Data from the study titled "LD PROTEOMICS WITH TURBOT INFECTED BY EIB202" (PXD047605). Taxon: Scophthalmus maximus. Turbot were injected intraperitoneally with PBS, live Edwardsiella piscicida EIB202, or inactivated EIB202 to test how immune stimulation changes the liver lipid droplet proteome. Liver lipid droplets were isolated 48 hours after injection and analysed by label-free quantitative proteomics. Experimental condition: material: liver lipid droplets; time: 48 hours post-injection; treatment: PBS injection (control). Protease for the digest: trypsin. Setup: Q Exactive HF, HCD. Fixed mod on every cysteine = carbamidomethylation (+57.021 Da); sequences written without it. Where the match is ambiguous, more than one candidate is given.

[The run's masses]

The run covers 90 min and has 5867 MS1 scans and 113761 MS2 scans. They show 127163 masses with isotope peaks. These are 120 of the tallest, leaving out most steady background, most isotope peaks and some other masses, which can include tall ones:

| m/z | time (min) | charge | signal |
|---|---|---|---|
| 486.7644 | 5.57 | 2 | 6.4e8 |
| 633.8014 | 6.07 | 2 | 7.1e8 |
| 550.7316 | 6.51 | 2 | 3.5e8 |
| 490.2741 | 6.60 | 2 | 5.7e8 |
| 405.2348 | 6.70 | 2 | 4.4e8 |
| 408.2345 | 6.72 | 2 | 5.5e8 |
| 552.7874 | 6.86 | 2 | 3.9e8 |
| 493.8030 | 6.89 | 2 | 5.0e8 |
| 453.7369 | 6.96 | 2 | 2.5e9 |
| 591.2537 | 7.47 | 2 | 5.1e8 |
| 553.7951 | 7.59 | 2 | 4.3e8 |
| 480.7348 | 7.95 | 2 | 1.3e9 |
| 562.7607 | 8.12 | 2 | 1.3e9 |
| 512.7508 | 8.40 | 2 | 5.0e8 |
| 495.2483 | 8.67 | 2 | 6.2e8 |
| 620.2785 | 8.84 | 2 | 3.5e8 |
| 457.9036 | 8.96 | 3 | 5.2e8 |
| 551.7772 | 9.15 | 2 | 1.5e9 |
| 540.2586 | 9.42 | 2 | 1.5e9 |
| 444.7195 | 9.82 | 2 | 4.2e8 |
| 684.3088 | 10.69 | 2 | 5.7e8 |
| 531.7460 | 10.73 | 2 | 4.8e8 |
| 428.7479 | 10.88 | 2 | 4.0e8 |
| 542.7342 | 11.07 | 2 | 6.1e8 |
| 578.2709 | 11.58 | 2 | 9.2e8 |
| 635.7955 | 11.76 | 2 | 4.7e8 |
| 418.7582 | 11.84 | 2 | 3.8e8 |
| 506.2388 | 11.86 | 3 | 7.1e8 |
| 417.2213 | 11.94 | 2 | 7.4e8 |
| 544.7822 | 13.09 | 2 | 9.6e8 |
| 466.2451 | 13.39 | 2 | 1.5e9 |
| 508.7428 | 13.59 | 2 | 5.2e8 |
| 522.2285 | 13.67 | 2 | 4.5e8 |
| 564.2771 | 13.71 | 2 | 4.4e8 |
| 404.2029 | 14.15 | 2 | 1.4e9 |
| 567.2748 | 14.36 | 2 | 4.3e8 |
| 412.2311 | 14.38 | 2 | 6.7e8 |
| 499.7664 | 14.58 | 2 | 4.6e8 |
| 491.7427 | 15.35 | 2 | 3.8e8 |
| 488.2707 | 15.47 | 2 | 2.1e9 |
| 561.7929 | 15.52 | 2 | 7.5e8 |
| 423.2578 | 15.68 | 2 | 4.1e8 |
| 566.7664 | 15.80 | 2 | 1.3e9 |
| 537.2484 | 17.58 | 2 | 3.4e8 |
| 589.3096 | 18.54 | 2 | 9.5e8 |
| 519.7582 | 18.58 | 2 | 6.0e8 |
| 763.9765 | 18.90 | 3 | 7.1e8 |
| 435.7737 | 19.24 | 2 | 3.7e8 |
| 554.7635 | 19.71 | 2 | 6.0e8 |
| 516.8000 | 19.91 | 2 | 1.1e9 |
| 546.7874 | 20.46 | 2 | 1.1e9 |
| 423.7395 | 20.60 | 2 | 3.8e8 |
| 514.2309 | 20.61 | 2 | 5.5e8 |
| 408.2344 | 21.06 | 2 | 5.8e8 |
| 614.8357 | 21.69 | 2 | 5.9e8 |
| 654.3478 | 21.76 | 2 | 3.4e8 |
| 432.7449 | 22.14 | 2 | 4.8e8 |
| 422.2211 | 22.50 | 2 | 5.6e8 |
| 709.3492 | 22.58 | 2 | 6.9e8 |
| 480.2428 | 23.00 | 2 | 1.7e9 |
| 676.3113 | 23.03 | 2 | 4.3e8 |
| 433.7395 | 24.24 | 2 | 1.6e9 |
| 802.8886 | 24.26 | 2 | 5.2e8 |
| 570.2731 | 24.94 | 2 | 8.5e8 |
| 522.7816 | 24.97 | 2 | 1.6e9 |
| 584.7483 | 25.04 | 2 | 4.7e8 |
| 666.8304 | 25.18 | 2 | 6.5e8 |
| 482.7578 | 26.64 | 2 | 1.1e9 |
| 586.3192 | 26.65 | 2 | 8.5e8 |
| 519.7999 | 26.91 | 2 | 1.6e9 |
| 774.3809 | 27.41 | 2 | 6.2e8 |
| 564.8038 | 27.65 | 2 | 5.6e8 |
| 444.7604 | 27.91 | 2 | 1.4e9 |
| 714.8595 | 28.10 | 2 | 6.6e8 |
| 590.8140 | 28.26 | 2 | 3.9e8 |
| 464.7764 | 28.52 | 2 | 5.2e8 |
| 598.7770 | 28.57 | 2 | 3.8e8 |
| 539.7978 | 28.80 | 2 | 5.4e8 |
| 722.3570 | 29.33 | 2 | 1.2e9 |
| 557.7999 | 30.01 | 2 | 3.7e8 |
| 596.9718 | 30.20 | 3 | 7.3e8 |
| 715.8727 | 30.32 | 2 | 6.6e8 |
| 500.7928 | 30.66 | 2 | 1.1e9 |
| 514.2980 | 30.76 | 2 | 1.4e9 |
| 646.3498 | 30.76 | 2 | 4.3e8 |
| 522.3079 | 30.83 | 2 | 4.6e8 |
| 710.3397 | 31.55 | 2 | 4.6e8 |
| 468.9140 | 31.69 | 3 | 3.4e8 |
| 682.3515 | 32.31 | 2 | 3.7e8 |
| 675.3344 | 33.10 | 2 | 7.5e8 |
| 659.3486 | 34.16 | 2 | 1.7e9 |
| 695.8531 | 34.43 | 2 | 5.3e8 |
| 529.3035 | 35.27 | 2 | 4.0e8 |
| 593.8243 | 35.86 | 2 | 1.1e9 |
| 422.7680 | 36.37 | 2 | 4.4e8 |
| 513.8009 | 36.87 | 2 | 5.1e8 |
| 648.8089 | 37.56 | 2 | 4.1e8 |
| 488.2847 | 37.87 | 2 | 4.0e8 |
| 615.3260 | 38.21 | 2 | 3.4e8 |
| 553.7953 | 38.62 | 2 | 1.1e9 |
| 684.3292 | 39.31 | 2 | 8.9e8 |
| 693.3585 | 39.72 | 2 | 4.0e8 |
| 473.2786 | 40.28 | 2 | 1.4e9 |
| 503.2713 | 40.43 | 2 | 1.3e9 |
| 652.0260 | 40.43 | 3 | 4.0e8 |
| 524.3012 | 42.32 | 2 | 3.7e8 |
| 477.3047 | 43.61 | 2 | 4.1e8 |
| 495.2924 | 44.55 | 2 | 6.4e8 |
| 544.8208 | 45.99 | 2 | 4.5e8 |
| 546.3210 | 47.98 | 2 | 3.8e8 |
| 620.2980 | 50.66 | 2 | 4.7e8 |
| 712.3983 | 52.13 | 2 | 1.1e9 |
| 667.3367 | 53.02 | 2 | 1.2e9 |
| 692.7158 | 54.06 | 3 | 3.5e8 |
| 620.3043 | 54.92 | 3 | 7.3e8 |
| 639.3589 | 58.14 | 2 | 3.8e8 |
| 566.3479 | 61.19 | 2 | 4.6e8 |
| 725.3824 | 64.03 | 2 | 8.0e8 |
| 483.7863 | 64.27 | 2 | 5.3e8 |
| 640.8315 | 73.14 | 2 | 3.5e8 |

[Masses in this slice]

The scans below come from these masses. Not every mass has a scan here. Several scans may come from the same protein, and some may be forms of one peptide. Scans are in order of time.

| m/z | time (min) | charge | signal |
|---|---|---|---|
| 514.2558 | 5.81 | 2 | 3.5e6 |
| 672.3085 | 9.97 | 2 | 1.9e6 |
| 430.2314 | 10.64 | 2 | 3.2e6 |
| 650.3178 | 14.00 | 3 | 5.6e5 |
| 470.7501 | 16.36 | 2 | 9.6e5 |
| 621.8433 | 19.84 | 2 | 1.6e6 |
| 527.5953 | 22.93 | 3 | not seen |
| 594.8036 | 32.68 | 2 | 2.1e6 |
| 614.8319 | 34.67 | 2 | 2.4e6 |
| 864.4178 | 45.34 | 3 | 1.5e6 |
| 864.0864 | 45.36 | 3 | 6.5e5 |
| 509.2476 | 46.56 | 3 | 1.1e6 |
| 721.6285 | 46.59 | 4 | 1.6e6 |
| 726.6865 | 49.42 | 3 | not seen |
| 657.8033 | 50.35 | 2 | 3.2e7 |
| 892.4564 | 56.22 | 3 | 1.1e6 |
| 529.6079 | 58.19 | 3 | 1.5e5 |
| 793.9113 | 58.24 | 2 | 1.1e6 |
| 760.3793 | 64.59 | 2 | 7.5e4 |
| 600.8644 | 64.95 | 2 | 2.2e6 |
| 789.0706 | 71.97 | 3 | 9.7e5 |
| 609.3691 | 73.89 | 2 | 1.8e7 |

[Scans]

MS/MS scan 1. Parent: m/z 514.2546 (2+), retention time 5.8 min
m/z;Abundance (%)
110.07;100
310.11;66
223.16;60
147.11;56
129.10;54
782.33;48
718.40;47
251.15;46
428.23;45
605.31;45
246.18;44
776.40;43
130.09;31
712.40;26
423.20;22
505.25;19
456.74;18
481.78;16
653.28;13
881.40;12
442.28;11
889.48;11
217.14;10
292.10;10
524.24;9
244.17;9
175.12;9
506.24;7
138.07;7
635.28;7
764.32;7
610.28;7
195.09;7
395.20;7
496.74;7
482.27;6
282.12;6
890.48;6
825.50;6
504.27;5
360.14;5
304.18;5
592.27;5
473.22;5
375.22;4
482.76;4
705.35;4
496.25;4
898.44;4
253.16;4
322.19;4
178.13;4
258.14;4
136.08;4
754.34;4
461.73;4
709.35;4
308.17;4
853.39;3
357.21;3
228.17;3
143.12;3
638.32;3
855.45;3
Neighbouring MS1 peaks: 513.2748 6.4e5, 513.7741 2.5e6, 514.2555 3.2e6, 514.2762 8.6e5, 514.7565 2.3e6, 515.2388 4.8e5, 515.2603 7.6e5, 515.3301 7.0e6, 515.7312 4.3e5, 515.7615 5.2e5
Candidate sequences:
1) DGHITEEVK | confident, 99%
Annotated peaks: imm(H) (110.07), y1-18 (129.10), y1-17 (130.09), y1 (147.11), int(GH) (195.09), int(HI-28) (223.16), y2-18 (228.17), y2 (246.18), int(HI) (251.15), a3 (282.12), b3-18 (292.10), int(GHI) (308.17), b3 (310.11), y3-18 (357.21), int(TEE) (360.14), y3 (375.22), a4 (395.20), b4 (423.20), y7^2+ (428.23), y8^2+ (456.74), a5 (496.25), y4 (504.27), precursor-18^2+ (505.25), b5-18 (506.24), b5 (524.24), y5 (605.31), b6-18 (635.28), b6 (653.28), y6 (718.40), b7-18 (764.32), b7 (782.33), y7 (855.45), b8 (881.40)

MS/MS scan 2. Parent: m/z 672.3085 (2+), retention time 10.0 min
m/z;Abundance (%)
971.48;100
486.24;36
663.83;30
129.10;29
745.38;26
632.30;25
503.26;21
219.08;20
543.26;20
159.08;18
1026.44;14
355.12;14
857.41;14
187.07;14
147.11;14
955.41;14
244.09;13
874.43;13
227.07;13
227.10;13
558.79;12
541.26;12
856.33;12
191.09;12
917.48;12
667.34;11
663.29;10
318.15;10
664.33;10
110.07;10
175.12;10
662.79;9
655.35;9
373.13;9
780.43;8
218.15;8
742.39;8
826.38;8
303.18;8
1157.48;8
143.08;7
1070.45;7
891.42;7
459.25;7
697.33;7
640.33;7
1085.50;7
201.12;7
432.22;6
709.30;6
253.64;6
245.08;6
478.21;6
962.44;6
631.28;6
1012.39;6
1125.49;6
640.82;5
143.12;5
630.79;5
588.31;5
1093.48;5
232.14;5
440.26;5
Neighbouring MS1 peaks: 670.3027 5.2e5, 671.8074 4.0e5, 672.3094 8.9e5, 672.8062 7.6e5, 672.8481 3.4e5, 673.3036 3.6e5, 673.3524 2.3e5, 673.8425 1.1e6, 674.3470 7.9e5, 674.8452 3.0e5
Candidate sequences:
1) EDQPELEAEQR | confident, 99%
Annotated peaks: y1 (175.12), b2-18 (227.07), b2 (245.08), y2 (303.18), b3-18 (355.12), b3 (373.13), y3 (432.22), y8^2+ (486.24), y4 (503.26), y9-18^2+ (541.26), y5 (632.30), y6 (745.38), y7 (874.43), y8 (971.48)
Probably co-isolated: SMVAVM[+15.9949]DSDSTGK, charge 2, m/z 672.30; its peaks: y1 (147.11), b2 (219.08), b3 (318.15), y7 (709.30), y8 (856.33), y10 (1026.44)

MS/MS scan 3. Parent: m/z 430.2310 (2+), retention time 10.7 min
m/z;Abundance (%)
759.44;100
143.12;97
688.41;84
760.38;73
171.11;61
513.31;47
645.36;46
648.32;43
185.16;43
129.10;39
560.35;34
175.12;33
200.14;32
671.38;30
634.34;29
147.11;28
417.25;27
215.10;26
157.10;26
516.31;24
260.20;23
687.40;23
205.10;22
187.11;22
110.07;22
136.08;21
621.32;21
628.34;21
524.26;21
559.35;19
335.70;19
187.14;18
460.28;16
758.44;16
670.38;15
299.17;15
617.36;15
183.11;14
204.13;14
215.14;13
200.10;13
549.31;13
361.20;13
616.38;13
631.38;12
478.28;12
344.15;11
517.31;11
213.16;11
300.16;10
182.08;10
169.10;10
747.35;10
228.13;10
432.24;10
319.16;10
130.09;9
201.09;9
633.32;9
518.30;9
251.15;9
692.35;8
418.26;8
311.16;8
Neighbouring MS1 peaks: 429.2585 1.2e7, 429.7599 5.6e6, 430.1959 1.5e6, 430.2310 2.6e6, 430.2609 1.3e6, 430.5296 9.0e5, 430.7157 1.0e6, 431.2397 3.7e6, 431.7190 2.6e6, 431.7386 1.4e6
Candidate sequences:
1) VDEVLER | probable, 85%
Annotated peaks: y1 (175.12), a2 (187.11), b2 (215.10), b3 (344.15), y3 (417.25), y4 (516.31), y5 (645.36), y6 (760.38)

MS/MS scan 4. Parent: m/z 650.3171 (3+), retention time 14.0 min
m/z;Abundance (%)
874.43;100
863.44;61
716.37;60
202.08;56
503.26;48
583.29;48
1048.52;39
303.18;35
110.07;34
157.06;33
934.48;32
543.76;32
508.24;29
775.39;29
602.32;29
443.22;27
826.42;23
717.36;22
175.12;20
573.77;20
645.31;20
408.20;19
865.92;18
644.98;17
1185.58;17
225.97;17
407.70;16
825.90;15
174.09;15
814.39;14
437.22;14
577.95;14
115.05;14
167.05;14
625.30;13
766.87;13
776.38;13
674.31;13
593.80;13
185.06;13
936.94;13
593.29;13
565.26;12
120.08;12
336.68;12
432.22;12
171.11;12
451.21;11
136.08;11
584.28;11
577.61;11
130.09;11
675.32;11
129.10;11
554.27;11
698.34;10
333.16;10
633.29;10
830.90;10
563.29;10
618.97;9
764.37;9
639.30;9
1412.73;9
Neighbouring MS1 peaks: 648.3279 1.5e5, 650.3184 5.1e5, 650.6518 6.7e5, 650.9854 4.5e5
Candidate sequences:
1) SNPTHNLHNAFNVAEQR | confident, 99%
Annotated peaks: imm(H) (110.07), imm(F) (120.08), int(VA) (171.11), a2 (174.09), y1 (175.12), b2-17 (185.06), b2 (202.08), y2 (303.18), int(NAF) (333.16), y3 (432.22), b8^2+ (451.21), y4 (503.26), b9^2+ (508.24), b10^2+ (543.76), int(PTHNL) (563.29), y15^3+ (583.29), y10-18^2+ (584.28), y10^2+ (593.29), y10^2+ M+1 (593.80), y5 (602.32), b6-18 (633.29), b12^2+ (674.31), y12-17^2+ (698.34), y6 (716.37), b7 (764.37), y13-17^2+ (766.87), y13^2+ (775.39), y14^2+ (825.90), y7 (863.44), y15-17^2+ (865.92), y15^2+ (874.43), y8 (934.48), y9 (1048.52), y10 (1185.58)

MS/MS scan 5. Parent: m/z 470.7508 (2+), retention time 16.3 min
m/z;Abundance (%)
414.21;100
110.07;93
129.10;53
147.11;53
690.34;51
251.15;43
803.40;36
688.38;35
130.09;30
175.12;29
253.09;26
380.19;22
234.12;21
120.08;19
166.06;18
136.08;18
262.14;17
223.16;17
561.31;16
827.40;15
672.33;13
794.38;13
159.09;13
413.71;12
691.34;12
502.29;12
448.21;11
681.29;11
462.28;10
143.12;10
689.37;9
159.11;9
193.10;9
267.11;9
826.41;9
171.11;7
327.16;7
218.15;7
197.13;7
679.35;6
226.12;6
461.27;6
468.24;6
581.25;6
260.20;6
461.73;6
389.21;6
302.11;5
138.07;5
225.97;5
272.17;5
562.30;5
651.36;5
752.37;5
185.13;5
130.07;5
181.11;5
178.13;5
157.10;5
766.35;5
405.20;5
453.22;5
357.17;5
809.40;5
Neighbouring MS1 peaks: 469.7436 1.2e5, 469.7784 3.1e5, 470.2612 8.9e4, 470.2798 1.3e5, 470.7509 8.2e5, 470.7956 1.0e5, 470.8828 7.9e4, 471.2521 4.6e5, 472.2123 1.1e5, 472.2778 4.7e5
Candidate sequences:
1) LHELWDK | probable, 90%
Annotated peaks: imm(H) (110.07), y1-18 (129.10), y1-17 (130.09), y1 (147.11), imm(W) (159.09), a2 (223.16), b2 (251.15), y2 (262.14), int(HE) (267.11), b3 (380.19), y6-18^2+ (405.20), y6^2+ (414.21), y3 (448.21), y4 (561.31), a5 (651.36), y5-18 (672.33), b5 (679.35), y5 (690.34), b6 (794.38), y6-18 (809.40), y6 (827.40)
Probably co-isolated: HDWIVDR, charge 2, m/z 470.73; its peaks: y1 (175.12), b2 (253.09), y3 (389.21), y5 (688.38), b6 (766.35), y6 (803.40)

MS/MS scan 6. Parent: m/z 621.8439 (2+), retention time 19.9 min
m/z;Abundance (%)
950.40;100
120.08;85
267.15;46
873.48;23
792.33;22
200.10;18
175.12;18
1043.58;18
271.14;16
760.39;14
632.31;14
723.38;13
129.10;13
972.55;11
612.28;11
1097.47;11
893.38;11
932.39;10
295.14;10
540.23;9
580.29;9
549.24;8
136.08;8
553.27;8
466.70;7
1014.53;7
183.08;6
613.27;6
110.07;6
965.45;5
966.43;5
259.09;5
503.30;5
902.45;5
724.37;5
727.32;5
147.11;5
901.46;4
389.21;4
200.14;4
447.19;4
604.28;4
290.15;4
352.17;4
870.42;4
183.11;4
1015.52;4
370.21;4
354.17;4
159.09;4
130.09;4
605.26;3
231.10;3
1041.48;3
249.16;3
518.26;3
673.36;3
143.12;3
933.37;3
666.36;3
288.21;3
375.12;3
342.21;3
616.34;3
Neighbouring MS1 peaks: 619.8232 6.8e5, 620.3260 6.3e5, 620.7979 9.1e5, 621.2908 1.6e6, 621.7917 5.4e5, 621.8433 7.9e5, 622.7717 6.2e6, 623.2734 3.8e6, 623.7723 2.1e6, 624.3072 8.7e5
Candidate sequences:
1) AQAVLQEGTLGR | confident, 99%
Annotated peaks: y1 (175.12), b2-17 (183.08), b2 (200.10), b3 (271.14), a4 (342.21), b4 (370.21), y5 (503.30), y7 (760.39), y8 (873.48), y9 (972.55), y10 (1043.58)
Probably co-isolated: FFGTCNEVDR, charge 2, m/z 622.77; its peaks: y2 (290.15), b2 (295.14), b3 (352.17), y3 (389.21), y4 (518.26), y6 (792.33), y7 (893.38), y8 (950.40), y9 (1097.47)

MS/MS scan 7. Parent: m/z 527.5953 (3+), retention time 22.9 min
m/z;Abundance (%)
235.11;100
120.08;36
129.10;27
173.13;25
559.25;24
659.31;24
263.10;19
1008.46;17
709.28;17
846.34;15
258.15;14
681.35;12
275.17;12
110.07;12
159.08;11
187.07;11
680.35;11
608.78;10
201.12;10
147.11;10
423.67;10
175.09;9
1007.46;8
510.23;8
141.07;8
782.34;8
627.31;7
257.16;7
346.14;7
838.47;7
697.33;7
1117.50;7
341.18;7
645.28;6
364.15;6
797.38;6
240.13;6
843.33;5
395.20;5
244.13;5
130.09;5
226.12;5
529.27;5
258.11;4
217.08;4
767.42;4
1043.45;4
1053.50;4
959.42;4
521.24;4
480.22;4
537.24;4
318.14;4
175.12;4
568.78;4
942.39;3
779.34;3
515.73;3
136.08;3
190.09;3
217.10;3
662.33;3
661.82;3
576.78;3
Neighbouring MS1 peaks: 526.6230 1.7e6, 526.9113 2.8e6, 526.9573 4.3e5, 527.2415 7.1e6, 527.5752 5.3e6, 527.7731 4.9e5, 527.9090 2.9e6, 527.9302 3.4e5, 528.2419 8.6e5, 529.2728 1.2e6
Candidate sequences:
1) EKEHLFSSLDYGR | confident, 99%
Annotated peaks: imm(H) (110.07), imm(F) (120.08), imm(Y) (136.08), y1 (175.12), b2-18 (240.13), b2 (258.15), y3 (395.20), y4 (510.23), y9^2+ (529.27), y7 (797.38)
Probably co-isolated: DFTVSALHGDM[+15.9949]DQK, charge 3, m/z 527.24; its peaks: y1 (147.11), b2 (263.10), y2 (275.17), b3 (364.15), y6 (709.28), y7 (846.34), y8 (959.42)

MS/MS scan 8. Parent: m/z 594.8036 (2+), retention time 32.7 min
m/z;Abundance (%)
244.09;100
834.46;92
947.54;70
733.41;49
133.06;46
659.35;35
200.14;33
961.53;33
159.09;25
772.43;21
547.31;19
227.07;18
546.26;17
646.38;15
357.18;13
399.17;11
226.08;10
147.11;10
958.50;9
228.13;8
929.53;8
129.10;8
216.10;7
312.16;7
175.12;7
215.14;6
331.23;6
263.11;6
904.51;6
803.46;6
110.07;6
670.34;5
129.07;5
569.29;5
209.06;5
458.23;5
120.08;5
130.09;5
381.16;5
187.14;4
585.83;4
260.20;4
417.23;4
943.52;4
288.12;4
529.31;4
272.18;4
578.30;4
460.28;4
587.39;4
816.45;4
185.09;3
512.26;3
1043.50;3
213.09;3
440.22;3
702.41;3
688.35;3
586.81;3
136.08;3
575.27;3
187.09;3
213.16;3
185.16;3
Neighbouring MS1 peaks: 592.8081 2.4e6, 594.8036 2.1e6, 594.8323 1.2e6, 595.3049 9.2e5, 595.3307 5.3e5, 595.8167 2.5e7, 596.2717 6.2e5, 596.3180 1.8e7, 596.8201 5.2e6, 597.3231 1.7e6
Candidate sequences:
1) ETWLLENQR | probable, 90%
Annotated peaks: imm(W) (159.09), y1 (175.12), b2-18 (213.09), b3-18 (399.17), y4 (546.26), y5 (659.35), y6 (772.43), y7 (958.50)

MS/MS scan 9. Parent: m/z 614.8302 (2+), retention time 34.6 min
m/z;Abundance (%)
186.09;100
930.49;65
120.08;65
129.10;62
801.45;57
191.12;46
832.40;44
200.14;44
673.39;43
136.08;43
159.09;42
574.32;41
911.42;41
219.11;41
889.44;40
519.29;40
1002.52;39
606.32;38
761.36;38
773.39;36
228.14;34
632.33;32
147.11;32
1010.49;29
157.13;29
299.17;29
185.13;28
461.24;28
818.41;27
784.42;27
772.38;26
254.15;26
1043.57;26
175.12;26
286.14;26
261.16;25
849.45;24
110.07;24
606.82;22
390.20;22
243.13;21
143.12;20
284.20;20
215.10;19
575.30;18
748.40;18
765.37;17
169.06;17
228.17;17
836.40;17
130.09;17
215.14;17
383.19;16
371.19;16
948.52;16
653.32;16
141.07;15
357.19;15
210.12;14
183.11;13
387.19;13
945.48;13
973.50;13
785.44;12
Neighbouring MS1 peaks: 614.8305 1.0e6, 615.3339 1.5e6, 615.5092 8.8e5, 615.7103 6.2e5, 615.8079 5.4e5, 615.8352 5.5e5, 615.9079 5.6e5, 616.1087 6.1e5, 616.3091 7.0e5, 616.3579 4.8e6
Candidate sequences:
1) ANLEQVLAEGGK | confident, 99%
Annotated peaks: y1-18 (129.10), y1-17 (130.09), y1 (147.11), b2-17 (169.06), b2 (186.09), y3 (261.16), int(VLA) (284.20), b3 (299.17), int(LEQ) (371.19), y4 (390.20), y5 (461.24), y6 (574.32), precursor-17^2+ (606.32), y7 (673.39), y8-17 (784.42), y8 (801.45), y9 (930.49), y10 (1043.57)
Probably co-isolated: VDALAWSPESR, charge 2, m/z 615.81; its peaks: y1 (175.12), b2 (215.10), b3 (286.14), y6 (761.36), y7 (832.40), y8 (945.48)

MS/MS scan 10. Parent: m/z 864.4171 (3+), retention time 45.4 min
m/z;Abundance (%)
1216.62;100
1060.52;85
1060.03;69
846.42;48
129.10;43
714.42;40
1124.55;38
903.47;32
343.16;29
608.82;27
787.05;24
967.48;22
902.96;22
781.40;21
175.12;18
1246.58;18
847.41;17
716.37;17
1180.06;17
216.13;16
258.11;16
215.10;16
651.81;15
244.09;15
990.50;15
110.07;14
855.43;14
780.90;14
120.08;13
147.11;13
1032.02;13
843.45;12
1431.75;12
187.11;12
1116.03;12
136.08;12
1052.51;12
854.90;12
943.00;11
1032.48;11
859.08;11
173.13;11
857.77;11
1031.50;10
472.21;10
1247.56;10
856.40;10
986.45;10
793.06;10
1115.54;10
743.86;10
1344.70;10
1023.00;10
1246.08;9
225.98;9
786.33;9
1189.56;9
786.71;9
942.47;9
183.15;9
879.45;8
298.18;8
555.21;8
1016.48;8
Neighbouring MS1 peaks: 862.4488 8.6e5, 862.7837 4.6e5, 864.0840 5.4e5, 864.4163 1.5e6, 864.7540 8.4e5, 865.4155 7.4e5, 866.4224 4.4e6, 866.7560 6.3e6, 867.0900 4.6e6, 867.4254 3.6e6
Candidate sequences:
1) VDQEGQELMESKPEFEPIVTER as its M+1 isotope | confident, 99%
Annotated peaks: imm(F) (120.08), y1 (175.12), a2 (187.11), b2 (215.10), int(SK) (216.13), int(DQ) (244.09), int(QE) (258.11), b3 (343.16), b4 (472.21), y10^2+ (608.82), y6 (714.42), y12^2+ (716.37), y13^2+ (780.90), y13^2+ M+1 (781.40), b7 (786.33), y7 (843.45), y14^2+ (846.42), y15^2+ (902.96), y15^2+ M+1 (903.47), y16^2+ (967.48), y17-17^2+ (1023.00), y17^2+ (1031.50), y18^2+ (1060.03), y19-18^2+ (1115.54), y19-17^2+ (1116.03), y19^2+ (1124.55), y20-17^2+ (1180.06), y10 (1216.62), y21^2+ (1246.08), y21^2+ M+1 (1246.58), y11 (1344.70), y12 (1431.75)

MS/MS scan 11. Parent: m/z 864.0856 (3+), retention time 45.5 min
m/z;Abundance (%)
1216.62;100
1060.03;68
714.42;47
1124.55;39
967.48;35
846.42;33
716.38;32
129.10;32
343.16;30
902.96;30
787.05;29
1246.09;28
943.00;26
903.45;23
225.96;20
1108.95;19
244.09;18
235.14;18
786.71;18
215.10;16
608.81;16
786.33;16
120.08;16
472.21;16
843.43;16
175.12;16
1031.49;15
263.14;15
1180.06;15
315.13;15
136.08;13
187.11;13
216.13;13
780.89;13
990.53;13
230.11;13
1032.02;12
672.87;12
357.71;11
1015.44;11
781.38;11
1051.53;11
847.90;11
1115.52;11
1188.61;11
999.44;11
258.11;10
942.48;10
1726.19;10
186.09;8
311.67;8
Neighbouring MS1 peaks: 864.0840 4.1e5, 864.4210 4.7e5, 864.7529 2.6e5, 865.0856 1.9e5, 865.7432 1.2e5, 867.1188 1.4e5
Candidate sequences:
1) VDQEGQELMESKPEFEPIVTER | confident, 99%
Annotated peaks: imm(F) (120.08), y1 (175.12), a2 (187.11), b2 (215.10), int(SK) (216.13), int(QE-28) (230.11), int(DQ) (244.09), int(QE) (258.11), int(QEG) (315.13), b3 (343.16), y6^2+ (357.71), b4 (472.21), y10^2+ (608.81), y11^2+ (672.87), y6 (714.42), y12^2+ (716.38), y13^2+ (780.89), b7 (786.33), y14^2+ (846.42), y15^2+ (902.96), y16^2+ (967.48), y8 (990.53), y17^2+ (1031.49), y18^2+ (1060.03), y19-18^2+ (1115.52), y19^2+ (1124.55), y20-17^2+ (1180.06), y10 (1216.62), y21^2+ (1246.09)

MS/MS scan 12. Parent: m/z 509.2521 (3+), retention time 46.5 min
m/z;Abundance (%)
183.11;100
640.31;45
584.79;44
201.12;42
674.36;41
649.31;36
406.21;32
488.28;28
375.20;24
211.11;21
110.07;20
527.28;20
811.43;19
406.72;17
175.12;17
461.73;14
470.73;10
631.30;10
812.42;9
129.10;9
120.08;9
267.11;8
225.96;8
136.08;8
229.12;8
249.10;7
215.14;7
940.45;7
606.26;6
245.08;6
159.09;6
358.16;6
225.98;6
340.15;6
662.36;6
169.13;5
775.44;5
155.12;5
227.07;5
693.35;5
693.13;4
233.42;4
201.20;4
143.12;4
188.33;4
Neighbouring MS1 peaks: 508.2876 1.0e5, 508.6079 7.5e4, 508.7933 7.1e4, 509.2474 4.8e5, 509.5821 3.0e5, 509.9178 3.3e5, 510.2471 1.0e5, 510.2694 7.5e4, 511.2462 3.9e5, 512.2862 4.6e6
Candidate sequences:
1) EVEDLEHWIAER | probable, 90%
Annotated peaks: imm(H) (110.07), imm(W) (159.09), y1 (175.12), a2 (201.12), b2-18 (211.11), int(ED-18) (227.07), b2 (229.12), int(ED) (245.08), b3-18 (340.15), b3 (358.16), y3 (375.20), y6^2+ (406.21), y7-18^2+ (461.73), y7^2+ (470.73), y4 (488.28), y8^2+ (527.28), y9^2+ (584.79), y10-18^2+ (640.31), y10^2+ (649.31), y5 (674.36), y6 (811.43), y7 (940.45)

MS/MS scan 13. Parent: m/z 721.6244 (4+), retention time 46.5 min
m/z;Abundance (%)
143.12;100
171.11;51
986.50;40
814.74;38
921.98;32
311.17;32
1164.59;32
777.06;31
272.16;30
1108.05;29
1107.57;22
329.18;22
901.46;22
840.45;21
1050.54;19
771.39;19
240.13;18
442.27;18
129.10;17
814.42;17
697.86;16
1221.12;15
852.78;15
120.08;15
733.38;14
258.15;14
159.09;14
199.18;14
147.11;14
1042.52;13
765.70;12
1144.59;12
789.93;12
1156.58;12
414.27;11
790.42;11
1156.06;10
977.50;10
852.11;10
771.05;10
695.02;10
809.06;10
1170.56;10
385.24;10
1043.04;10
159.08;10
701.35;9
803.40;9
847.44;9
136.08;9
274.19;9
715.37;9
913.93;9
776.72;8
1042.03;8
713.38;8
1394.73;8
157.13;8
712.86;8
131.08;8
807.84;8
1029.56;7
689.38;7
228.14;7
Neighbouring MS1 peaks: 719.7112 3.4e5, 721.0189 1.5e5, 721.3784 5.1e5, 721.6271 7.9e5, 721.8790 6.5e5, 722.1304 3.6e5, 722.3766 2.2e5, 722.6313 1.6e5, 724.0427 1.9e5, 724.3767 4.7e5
Candidate sequences:
1) AVSAILNN[+0.9840]QEYTLAHIDKPDTLAGAEK | possible, 40%
2) AVSAILNNQEYTLAHIDKPDTLAGAEK as its M+1 isotope | unlikely, 35%
3) AVSAILN[+0.9840]NQEYTLAHIDKPDTLAGAEK | unlikely, 15%
Annotated peaks for the leading candidate: y1-18 (129.10), int(SA-28) (131.08), imm(Y) (136.08), a2 (143.12), y1 (147.11), int(SA) (159.08), b2 (171.11), int(LN) (228.14), b3-18 (240.13), b3 (258.15), int(SAI) (272.16), b4-18 (311.17), b4 (329.18), int(SAIL) (385.24), a5 (414.27), b5 (442.27), y7 (689.38), y13^2+ (697.86), y14^2+ (733.38), y21^3+ (777.06), y15^2+ (789.93), y22^3+ (814.74), y16^2+ (840.45), y9 (901.46), y17^2+ (921.98), y18-18^2+ (977.50), y18^2+ (986.50), y10 (1029.56), y19-17^2+ (1042.03), y19-17^2+ M+1 (1042.52), y19^2+ (1050.54), y20^2+ (1108.05), y11 (1144.59), y21-18^2+ (1156.06), y13 (1394.73)

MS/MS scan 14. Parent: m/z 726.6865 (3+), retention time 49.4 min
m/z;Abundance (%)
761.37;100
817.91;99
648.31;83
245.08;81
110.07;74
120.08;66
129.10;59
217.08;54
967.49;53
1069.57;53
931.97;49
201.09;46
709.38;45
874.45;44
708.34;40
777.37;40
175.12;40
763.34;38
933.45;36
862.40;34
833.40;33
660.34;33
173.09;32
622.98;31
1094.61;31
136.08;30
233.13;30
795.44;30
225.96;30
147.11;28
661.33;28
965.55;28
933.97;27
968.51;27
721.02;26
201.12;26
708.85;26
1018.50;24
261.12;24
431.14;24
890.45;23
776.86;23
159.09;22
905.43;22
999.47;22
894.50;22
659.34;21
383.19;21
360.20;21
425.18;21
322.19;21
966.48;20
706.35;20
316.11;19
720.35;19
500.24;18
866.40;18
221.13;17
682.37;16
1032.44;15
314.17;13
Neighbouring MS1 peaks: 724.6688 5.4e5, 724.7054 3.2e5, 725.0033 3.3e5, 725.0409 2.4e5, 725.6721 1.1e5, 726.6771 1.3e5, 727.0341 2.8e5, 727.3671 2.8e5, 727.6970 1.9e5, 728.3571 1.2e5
Candidate sequences:
1) DEADLLAEDHPENAADILAR | probable, 90%
Annotated peaks: imm(H) (110.07), y1 (175.12), a2 (217.08), b2 (245.08), int(LAE) (314.17), b3 (316.11), b4 (431.14), y12^2+ (661.33), y14^2+ (761.37), y15^2+ (817.91), y16^2+ (874.45), y17^2+ (931.97), y18^2+ (967.49), y10 (1069.57)

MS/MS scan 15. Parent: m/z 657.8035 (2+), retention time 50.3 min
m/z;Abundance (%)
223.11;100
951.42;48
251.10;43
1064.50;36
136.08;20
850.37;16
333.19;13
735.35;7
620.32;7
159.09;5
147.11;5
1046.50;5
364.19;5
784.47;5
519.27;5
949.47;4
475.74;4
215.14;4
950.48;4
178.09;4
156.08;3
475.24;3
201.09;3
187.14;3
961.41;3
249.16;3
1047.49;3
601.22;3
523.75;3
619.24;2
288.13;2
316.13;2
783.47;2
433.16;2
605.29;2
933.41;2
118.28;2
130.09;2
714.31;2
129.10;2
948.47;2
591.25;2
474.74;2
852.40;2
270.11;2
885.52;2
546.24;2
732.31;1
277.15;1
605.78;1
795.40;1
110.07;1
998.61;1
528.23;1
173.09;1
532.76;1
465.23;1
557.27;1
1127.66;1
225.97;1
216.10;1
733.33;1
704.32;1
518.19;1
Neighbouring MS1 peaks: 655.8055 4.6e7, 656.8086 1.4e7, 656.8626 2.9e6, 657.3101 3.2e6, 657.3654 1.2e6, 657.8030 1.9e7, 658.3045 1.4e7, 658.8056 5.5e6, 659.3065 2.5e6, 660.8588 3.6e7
Candidate sequences:
1) SYLTDDTWWK | confident, 99%
Annotated peaks: y1-18 (129.10), y1-17 (130.09), imm(Y) (136.08), y1 (147.11), imm(W) (159.09), int(LT-28) (187.14), int(LT) (215.14), a2 (223.11), int(YL-28) (249.16), b2 (251.10), int(YL) (277.15), int(TW) (288.13), y2 (333.19), b3 (364.19), int(TDDT) (433.16), b4 (465.23), int(DDTW) (518.19), y3 (519.27), y8-18^2+ (523.75), y8^2+ (532.76), y9-18^2+ (605.29), y9-17^2+ (605.78), y4 (620.32), y5 (735.35), y6 (850.37), y7-18 (933.41), y7 (951.42), y8-18 (1046.50), y8 (1064.50)

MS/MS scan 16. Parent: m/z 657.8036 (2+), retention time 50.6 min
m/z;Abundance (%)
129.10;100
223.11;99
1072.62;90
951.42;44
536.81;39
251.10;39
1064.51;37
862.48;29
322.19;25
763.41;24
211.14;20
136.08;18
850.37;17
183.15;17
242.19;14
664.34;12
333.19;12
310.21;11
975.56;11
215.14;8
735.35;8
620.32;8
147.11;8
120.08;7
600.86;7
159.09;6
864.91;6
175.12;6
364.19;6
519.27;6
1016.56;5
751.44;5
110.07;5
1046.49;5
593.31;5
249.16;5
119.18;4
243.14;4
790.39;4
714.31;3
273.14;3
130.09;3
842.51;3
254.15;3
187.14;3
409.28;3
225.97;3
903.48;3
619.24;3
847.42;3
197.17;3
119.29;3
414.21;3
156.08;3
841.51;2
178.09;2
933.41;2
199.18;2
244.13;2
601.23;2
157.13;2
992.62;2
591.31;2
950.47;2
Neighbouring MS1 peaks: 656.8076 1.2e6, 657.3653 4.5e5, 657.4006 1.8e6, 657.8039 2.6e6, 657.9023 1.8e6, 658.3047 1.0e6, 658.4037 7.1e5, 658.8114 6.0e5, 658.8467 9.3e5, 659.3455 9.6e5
The same precursor as scan 15 and at about the same time. Recurring here: scan 15's y1, y2, y3, y4, y5, y6, y7 and y8.
Candidate sequences:
1) SYLTDDTWWK | confident, 99%
Annotated peaks: y1-18 (129.10), y1-17 (130.09), imm(Y) (136.08), y1 (147.11), imm(W) (159.09), a2 (223.11), b2 (251.10), y2 (333.19), b3 (364.19), y3 (519.27), y4 (620.32), y5 (735.35), y6 (850.37), y7-18 (933.41), y7 (951.42), y8-18 (1046.49), y8 (1064.51)

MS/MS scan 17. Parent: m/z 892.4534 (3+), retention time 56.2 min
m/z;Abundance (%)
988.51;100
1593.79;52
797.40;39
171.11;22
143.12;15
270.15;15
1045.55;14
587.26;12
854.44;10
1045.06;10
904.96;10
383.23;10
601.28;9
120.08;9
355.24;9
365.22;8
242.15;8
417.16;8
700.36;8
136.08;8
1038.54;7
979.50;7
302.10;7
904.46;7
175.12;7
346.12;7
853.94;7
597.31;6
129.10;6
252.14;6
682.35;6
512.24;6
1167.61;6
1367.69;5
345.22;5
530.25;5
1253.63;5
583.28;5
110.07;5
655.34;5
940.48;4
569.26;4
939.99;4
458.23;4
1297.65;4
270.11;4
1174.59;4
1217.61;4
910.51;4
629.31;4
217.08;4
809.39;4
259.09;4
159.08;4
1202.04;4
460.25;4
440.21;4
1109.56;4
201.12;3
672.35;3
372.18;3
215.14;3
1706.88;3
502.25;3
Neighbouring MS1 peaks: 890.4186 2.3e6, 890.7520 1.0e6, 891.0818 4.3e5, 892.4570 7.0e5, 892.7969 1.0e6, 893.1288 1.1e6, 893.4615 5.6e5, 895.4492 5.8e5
Candidate sequences:
1) AVASEELPATLPEAEEQLSLHDAVR | confident, 99%
Annotated peaks: imm(H) (110.07), a2 (143.12), int(AS) (159.08), b2 (171.11), y1 (175.12), int(LS) (201.12), int(TL) (215.14), int(SE) (217.08), b3 (242.15), int(PAT-18) (252.14), int(EE) (259.09), int(PAT) (270.15), y3 (345.22), int(SEE) (346.12), int(EEL) (372.18), int(LPAT) (383.23), int(ASEE) (417.16), b5-18 (440.21), b5 (458.23), y4 (460.25), b6-18 (569.26), b6 (587.26), y5 (597.31), a7 (672.35), b7-18 (682.35), b7 (700.36), b8 (797.40), y15^2+ (853.94), y15^2+ M+1 (854.44), y16^2+ (904.46), y16^2+ M+1 (904.96), y8 (910.51), y17^2+ (939.99), y18-18^2+ (979.50), y18^2+ (988.51), y19^2+ (1045.06), y20^2+ (1109.56), y10 (1167.61), y22^2+ (1217.61), y12 (1367.69), y14 (1593.79), y15 (1706.88)

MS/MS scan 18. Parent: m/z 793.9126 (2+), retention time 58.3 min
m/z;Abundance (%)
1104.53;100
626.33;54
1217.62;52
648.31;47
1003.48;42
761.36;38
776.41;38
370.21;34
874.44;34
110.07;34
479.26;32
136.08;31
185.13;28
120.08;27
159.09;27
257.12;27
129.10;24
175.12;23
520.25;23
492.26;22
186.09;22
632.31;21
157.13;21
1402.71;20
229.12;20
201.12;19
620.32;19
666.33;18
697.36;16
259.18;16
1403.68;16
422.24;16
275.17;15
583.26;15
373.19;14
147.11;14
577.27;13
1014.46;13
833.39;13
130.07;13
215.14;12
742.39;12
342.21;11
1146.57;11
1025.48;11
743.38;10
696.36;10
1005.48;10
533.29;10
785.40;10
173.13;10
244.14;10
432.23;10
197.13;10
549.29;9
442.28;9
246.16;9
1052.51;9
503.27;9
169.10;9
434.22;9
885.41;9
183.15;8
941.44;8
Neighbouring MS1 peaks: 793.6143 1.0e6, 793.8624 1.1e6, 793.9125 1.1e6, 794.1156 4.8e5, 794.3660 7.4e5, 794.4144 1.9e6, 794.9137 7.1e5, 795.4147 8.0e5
Candidate sequences:
1) IAGQLTELEEAWAR | confident, 99%
Annotated peaks: a2 (157.13), imm(W) (159.09), y1 (175.12), b2 (185.13), y2 (246.16), int(AGQ) (257.12), a4 (342.21), b4 (370.21), y3 (432.23), y4 (503.27), y5 (632.31), b7-17 (696.36), y6 (761.36), precursor-17^2+ (785.40), y7 (874.44), y8 (1003.48), y9 (1104.53), y10 (1217.62), y12 (1402.71)

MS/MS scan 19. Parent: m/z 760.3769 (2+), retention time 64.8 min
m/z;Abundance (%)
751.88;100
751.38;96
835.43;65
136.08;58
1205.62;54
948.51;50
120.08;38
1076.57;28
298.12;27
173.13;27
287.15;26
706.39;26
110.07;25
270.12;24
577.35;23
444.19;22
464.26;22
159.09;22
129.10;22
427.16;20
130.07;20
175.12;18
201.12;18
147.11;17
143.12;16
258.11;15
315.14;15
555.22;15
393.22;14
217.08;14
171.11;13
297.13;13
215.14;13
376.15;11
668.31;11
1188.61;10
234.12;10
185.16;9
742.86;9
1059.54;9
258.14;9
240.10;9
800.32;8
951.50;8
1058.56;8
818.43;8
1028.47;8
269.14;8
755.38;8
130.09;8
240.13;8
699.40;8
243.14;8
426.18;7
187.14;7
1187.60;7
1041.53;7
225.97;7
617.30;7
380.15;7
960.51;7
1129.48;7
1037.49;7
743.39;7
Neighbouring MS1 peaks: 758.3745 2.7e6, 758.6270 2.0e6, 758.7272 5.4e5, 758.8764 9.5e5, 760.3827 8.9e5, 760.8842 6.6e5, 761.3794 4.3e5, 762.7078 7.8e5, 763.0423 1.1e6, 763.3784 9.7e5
Candidate sequences:
1) QWEQLEELAAFR | probable, 90%
Annotated peaks: imm(F) (120.08), imm(W) (159.09), y1 (175.12), int(LE-28) (215.14), int(EQ-18) (240.10), int(LE) (243.14), int(EQ) (258.11), a2 (287.15), b2-18 (297.13), b2-17 (298.12), b2 (315.14), y3 (393.22), b3-18 (426.18), b3-17 (427.16), b3 (444.19), y4 (464.26), b4-17 (555.22), y5 (577.35), y6 (706.39), precursor-18^2+ (751.38), precursor-17^2+ (751.88), y7 (835.43), y8 (948.51), y9-18 (1058.56), y9-17 (1059.54), y9 (1076.57), y10-18 (1187.60), y10 (1205.62)

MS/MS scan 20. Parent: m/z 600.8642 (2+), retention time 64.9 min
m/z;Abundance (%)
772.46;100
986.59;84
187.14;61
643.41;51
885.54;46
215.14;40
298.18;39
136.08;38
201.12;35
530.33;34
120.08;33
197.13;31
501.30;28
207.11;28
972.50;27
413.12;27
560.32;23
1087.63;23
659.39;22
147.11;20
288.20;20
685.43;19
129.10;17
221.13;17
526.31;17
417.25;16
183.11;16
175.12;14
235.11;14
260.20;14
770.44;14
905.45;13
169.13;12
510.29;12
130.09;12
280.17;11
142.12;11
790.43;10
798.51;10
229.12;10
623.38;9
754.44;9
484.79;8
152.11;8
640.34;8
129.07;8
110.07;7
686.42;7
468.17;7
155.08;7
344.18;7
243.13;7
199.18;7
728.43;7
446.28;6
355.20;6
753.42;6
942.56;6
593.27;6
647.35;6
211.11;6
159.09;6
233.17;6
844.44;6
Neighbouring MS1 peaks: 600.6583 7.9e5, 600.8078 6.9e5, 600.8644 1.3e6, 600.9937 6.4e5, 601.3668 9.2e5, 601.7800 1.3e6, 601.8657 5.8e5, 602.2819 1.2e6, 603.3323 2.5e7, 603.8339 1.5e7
Candidate sequences:
1) LTTLELLELR | confident, 99%
Annotated peaks: y1 (175.12), a2 (187.14), b2-18 (197.13), b2 (215.14), int(LE) (243.13), y2 (288.20), b3-18 (298.18), y3 (417.25), y8-18^2+ (484.79), y4 (530.33), y5 (643.41), y6-18 (754.44), y6 (772.46), y7 (885.54), y8 (986.59), y9 (1087.63)
Probably co-isolated: EVSDFLSYLK, charge 2, m/z 600.81; its peaks: y1 (147.11), b2 (229.12), y2 (260.20), y4 (510.29), y5 (623.38), y6 (770.44), y8 (972.50)

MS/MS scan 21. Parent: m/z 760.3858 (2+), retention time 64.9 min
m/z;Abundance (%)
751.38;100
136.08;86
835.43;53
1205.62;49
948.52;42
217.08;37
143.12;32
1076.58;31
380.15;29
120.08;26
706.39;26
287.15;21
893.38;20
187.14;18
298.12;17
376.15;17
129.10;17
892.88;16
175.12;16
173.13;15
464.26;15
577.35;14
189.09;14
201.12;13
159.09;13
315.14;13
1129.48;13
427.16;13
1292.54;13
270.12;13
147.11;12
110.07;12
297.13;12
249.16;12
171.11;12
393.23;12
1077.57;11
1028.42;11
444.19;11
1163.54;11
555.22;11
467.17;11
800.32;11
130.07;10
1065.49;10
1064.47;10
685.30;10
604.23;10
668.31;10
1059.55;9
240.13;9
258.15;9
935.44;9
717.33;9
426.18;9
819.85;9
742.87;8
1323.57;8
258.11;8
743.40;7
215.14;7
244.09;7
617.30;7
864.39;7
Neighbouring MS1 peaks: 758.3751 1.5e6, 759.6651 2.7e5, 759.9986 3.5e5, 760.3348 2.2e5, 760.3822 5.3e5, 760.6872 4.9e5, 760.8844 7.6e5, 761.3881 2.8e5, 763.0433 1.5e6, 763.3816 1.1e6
Same precursor as scan 19 and at about the same time. Recurring here: that scan's y3, y4, y5, y6, y7, y8, y9 and y10.
Candidate sequences:
1) QWEQLEELAAFR | probable, 90%
Annotated peaks: imm(F) (120.08), imm(W) (159.09), y1 (175.12), int(EQ) (258.11), a2 (287.15), b2-18 (297.13), b2-17 (298.12), b2 (315.14), y3 (393.23), b3-18 (426.18), b3-17 (427.16), b3 (444.19), y4 (464.26), b4-17 (555.22), y5 (577.35), b5-17 (668.31), y6 (706.39), precursor-18^2+ (751.38), y7 (835.43), y8 (948.52), y9-17 (1059.55), y9 (1076.58), y10 (1205.62)
Probably co-isolated: SEYIFDGAACVEAFLHCCK, charge 3, m/z 759.67; its peaks: y1 (147.11), b2 (217.08), b3 (380.15), y3 (467.17), y4 (604.23), y6 (864.39), y8 (1064.47), y9 (1163.54), y10 (1323.57)

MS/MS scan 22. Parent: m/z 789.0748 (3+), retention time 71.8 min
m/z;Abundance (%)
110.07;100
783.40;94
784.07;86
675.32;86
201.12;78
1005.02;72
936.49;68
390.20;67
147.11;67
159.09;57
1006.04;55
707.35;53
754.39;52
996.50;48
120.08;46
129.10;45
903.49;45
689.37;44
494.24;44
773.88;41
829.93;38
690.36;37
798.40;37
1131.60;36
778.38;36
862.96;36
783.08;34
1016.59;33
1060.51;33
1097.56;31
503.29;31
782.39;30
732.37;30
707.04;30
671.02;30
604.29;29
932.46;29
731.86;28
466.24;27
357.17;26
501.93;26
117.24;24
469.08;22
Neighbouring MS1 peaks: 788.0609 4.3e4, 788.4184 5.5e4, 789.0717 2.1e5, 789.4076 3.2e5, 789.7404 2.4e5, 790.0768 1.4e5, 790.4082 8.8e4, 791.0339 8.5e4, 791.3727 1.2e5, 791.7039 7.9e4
Candidate sequences:
1) DLQHFLQNTHDLTLWINEK | probable, 90%
Annotated peaks: imm(H) (110.07), imm(F) (120.08), y1-18 (129.10), y1 (147.11), imm(W) (159.09), a2 (201.12), b3 (357.17), y3 (390.20), a4 (466.24), b4 (494.24), y4 (503.29), b11^2+ (675.32), y5 (689.37), b12^2+ (731.86), b12^2+ M+1 (732.37), b6 (754.39), b13-17^2+ (773.88), b13^2+ (782.39), precursor-18^3+ (783.08), precursor-17^3+ (783.40), b14-18^2+ (829.93), y14^2+ (862.96), y7 (903.49), y15^2+ (936.49), b8 (996.50), y16^2+ (1005.02), y8 (1016.59), b9 (1097.56), y9 (1131.60)

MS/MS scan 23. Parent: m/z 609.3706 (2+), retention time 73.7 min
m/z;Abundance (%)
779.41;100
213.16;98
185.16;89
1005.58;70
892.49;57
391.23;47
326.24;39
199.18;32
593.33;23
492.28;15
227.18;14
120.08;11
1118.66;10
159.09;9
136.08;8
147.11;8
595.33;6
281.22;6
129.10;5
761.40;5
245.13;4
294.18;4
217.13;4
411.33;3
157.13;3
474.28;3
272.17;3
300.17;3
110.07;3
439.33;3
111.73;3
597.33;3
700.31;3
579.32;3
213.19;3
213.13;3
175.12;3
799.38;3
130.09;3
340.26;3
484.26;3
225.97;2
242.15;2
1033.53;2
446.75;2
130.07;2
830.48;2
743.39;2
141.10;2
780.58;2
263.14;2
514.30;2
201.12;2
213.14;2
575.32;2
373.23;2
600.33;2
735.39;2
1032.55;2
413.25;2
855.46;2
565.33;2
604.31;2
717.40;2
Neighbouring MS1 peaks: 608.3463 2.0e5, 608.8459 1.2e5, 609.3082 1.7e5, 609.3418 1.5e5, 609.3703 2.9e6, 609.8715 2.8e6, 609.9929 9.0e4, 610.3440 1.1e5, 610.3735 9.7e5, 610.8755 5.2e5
Candidate sequences:
1) VLLIWTTPFK | confident, 99%
Annotated peaks: imm(F) (120.08), y1-18 (129.10), y1-17 (130.09), y1 (147.11), imm(W) (159.09), a2 (185.16), int(LL-28) (199.18), b2 (213.16), int(PF-28) (217.13), int(LL) (227.18), int(PF) (245.13), int(IW-28) (272.17), y2 (294.18), int(IW) (300.17), b3 (326.24), int(LLI) (340.26), y3-18 (373.23), y3 (391.23), a4 (411.33), int(LIW) (413.25), b4 (439.33), y7^2+ (446.75), y4-18 (474.28), y4 (492.28), int(LIWT) (514.30), y5-18 (575.32), y5 (593.33), y6-18 (761.40), y6 (779.41), y7 (892.49), y8 (1005.58), y9 (1118.66)

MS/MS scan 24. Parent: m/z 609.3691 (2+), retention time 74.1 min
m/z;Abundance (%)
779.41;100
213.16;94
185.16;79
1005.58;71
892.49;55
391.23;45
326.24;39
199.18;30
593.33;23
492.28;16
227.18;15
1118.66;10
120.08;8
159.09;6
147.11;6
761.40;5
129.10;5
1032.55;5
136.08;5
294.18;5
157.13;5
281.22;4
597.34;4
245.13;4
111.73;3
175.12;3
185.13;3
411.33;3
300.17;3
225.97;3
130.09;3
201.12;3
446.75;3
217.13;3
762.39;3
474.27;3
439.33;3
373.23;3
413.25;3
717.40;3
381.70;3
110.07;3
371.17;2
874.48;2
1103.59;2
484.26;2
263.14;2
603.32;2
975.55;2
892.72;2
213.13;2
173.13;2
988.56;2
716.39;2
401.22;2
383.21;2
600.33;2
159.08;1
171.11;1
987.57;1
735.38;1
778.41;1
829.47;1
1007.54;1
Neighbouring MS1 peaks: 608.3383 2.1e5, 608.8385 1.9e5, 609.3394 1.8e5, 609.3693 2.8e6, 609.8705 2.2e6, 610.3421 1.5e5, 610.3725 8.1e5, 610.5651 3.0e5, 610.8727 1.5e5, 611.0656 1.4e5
The same precursor as scan 23 and at about the same time. Shared peaks include that scan's y3, y4, y5, y6, y7, y7^2+, y8 and y9.
Candidate sequences:
1) VLLIWTTPFK | confident, 99%
Annotated peaks: imm(F) (120.08), y1-18 (129.10), y1-17 (130.09), y1 (147.11), imm(W) (159.09), a2 (185.16), int(LL-28) (199.18), b2 (213.16), int(PF-28) (217.13), int(LL) (227.18), int(PF) (245.13), y2 (294.18), int(IW) (300.17), b3 (326.24), y3-18 (373.23), y6-17^2+ (381.70), int(IWT-18) (383.21), y3 (391.23), int(IWT) (401.22), a4 (411.33), int(LIW) (413.25), b4 (439.33), y7^2+ (446.75), y4-18 (474.27), y4 (492.28), y5 (593.33), y6-18 (761.40), y6 (779.41), y7-18 (874.48), y7 (892.49), y8-18 (987.57), y8 (1005.58), y9 (1118.66)

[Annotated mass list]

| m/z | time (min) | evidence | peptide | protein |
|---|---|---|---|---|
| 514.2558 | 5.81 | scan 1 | DGHITEEVK | Uncharacterized protein (A0A6A4SST1) |
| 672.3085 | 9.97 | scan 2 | EDQPELEAEQR | Spectrin beta chain (A0A2U9CKN3) |
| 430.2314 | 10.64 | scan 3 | VDEVLER | Spectrin beta chain (A0A2U9CKN3) |
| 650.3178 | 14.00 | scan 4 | SNPTHNLHNAFNVAEQR | Spectrin beta chain (A0A2U9CKN3) |
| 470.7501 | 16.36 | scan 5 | LHELWDK | Spectrin beta chain (A0A2U9CKN3) |
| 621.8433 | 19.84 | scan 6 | AQAVLQEGTLGR | Spectrin beta chain (A0A2U9CKN3) |
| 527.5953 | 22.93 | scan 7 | EKEHLFSSLDYGR | Spectrin beta chain (A0A2U9CKN3) |
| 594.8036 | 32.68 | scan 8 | ETWLLENQR | Spectrin beta chain (A0A2U9CKN3) |
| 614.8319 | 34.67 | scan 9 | ANLEQVLAEGGK | Spectrin beta chain (A0A2U9CKN3) |
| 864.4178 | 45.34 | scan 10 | VDQEGQELMESKPEFEPIVTER as its M+1 isotope | Spectrin beta chain (A0A2U9CKN3) |
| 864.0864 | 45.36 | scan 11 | VDQEGQELMESKPEFEPIVTER | Spectrin beta chain (A0A2U9CKN3) |
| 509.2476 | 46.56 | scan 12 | EVEDLEHWIAER | Spectrin beta chain (A0A2U9CKN3) |
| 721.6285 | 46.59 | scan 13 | AVSAILNN[+0.9840]QEYTLAHIDKPDTLAGAEK (uncertain) | Spectrin beta chain (A0A2U9CKN3) |
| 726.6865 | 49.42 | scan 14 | DEADLLAEDHPENAADILAR | Spectrin beta chain (A0A2U9CKN3) |
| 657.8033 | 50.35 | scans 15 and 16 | SYLTDDTWWK | Uncharacterized protein (A0A6A4SST1) |
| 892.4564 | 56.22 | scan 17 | AVASEELPATLPEAEEQLSLHDAVR | Spectrin beta chain (A0A2U9CKN3) |
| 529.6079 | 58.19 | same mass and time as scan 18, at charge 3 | IAGQLTELEEAWAR | Spectrin beta chain (A0A2U9CKN3) |
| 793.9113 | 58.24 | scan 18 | IAGQLTELEEAWAR | Spectrin beta chain (A0A2U9CKN3) |
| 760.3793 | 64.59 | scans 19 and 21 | QWEQLEELAAFR | Spectrin beta chain (A0A2U9CKN3) |
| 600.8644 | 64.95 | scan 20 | LTTLELLELR | Spectrin beta chain (A0A2U9CKN3) |
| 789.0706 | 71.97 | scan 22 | DLQHFLQNTHDLTLWINEK | Spectrin beta chain (A0A2U9CKN3) |
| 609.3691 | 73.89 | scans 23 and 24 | VLLIWTTPFK | Uncharacterized protein (A0A6A4SST1) |

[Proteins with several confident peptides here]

- Scans 1, 15, 16, 23 and 24: 3 peptides of Uncharacterized protein (F2P81_008740, A0A6A4SST1). These scans cover residues 119-127, 194-203 and 208-217 of its 269 residues.
- Scans 2, 3, 4, 5, 6, 7, 8, 9, 10, 11, 12, 13, 14, 17, 18, 19, 20, 21 and 22: 17 peptides of Spectrin beta chain (SMAX5B_021963, A0A2U9CKN3). These scans cover residues 324-340, 531-539, 751-763, 787-798, 820-831, 1112-1131, 1179-1203, 1276-1302, 1372-1390, 1429-1450, 1454-1460, 1548-1558, 1638-1644, 1663-1676, 1806-1817, 2179-2188 and 2291-2302 of its 2454 residues.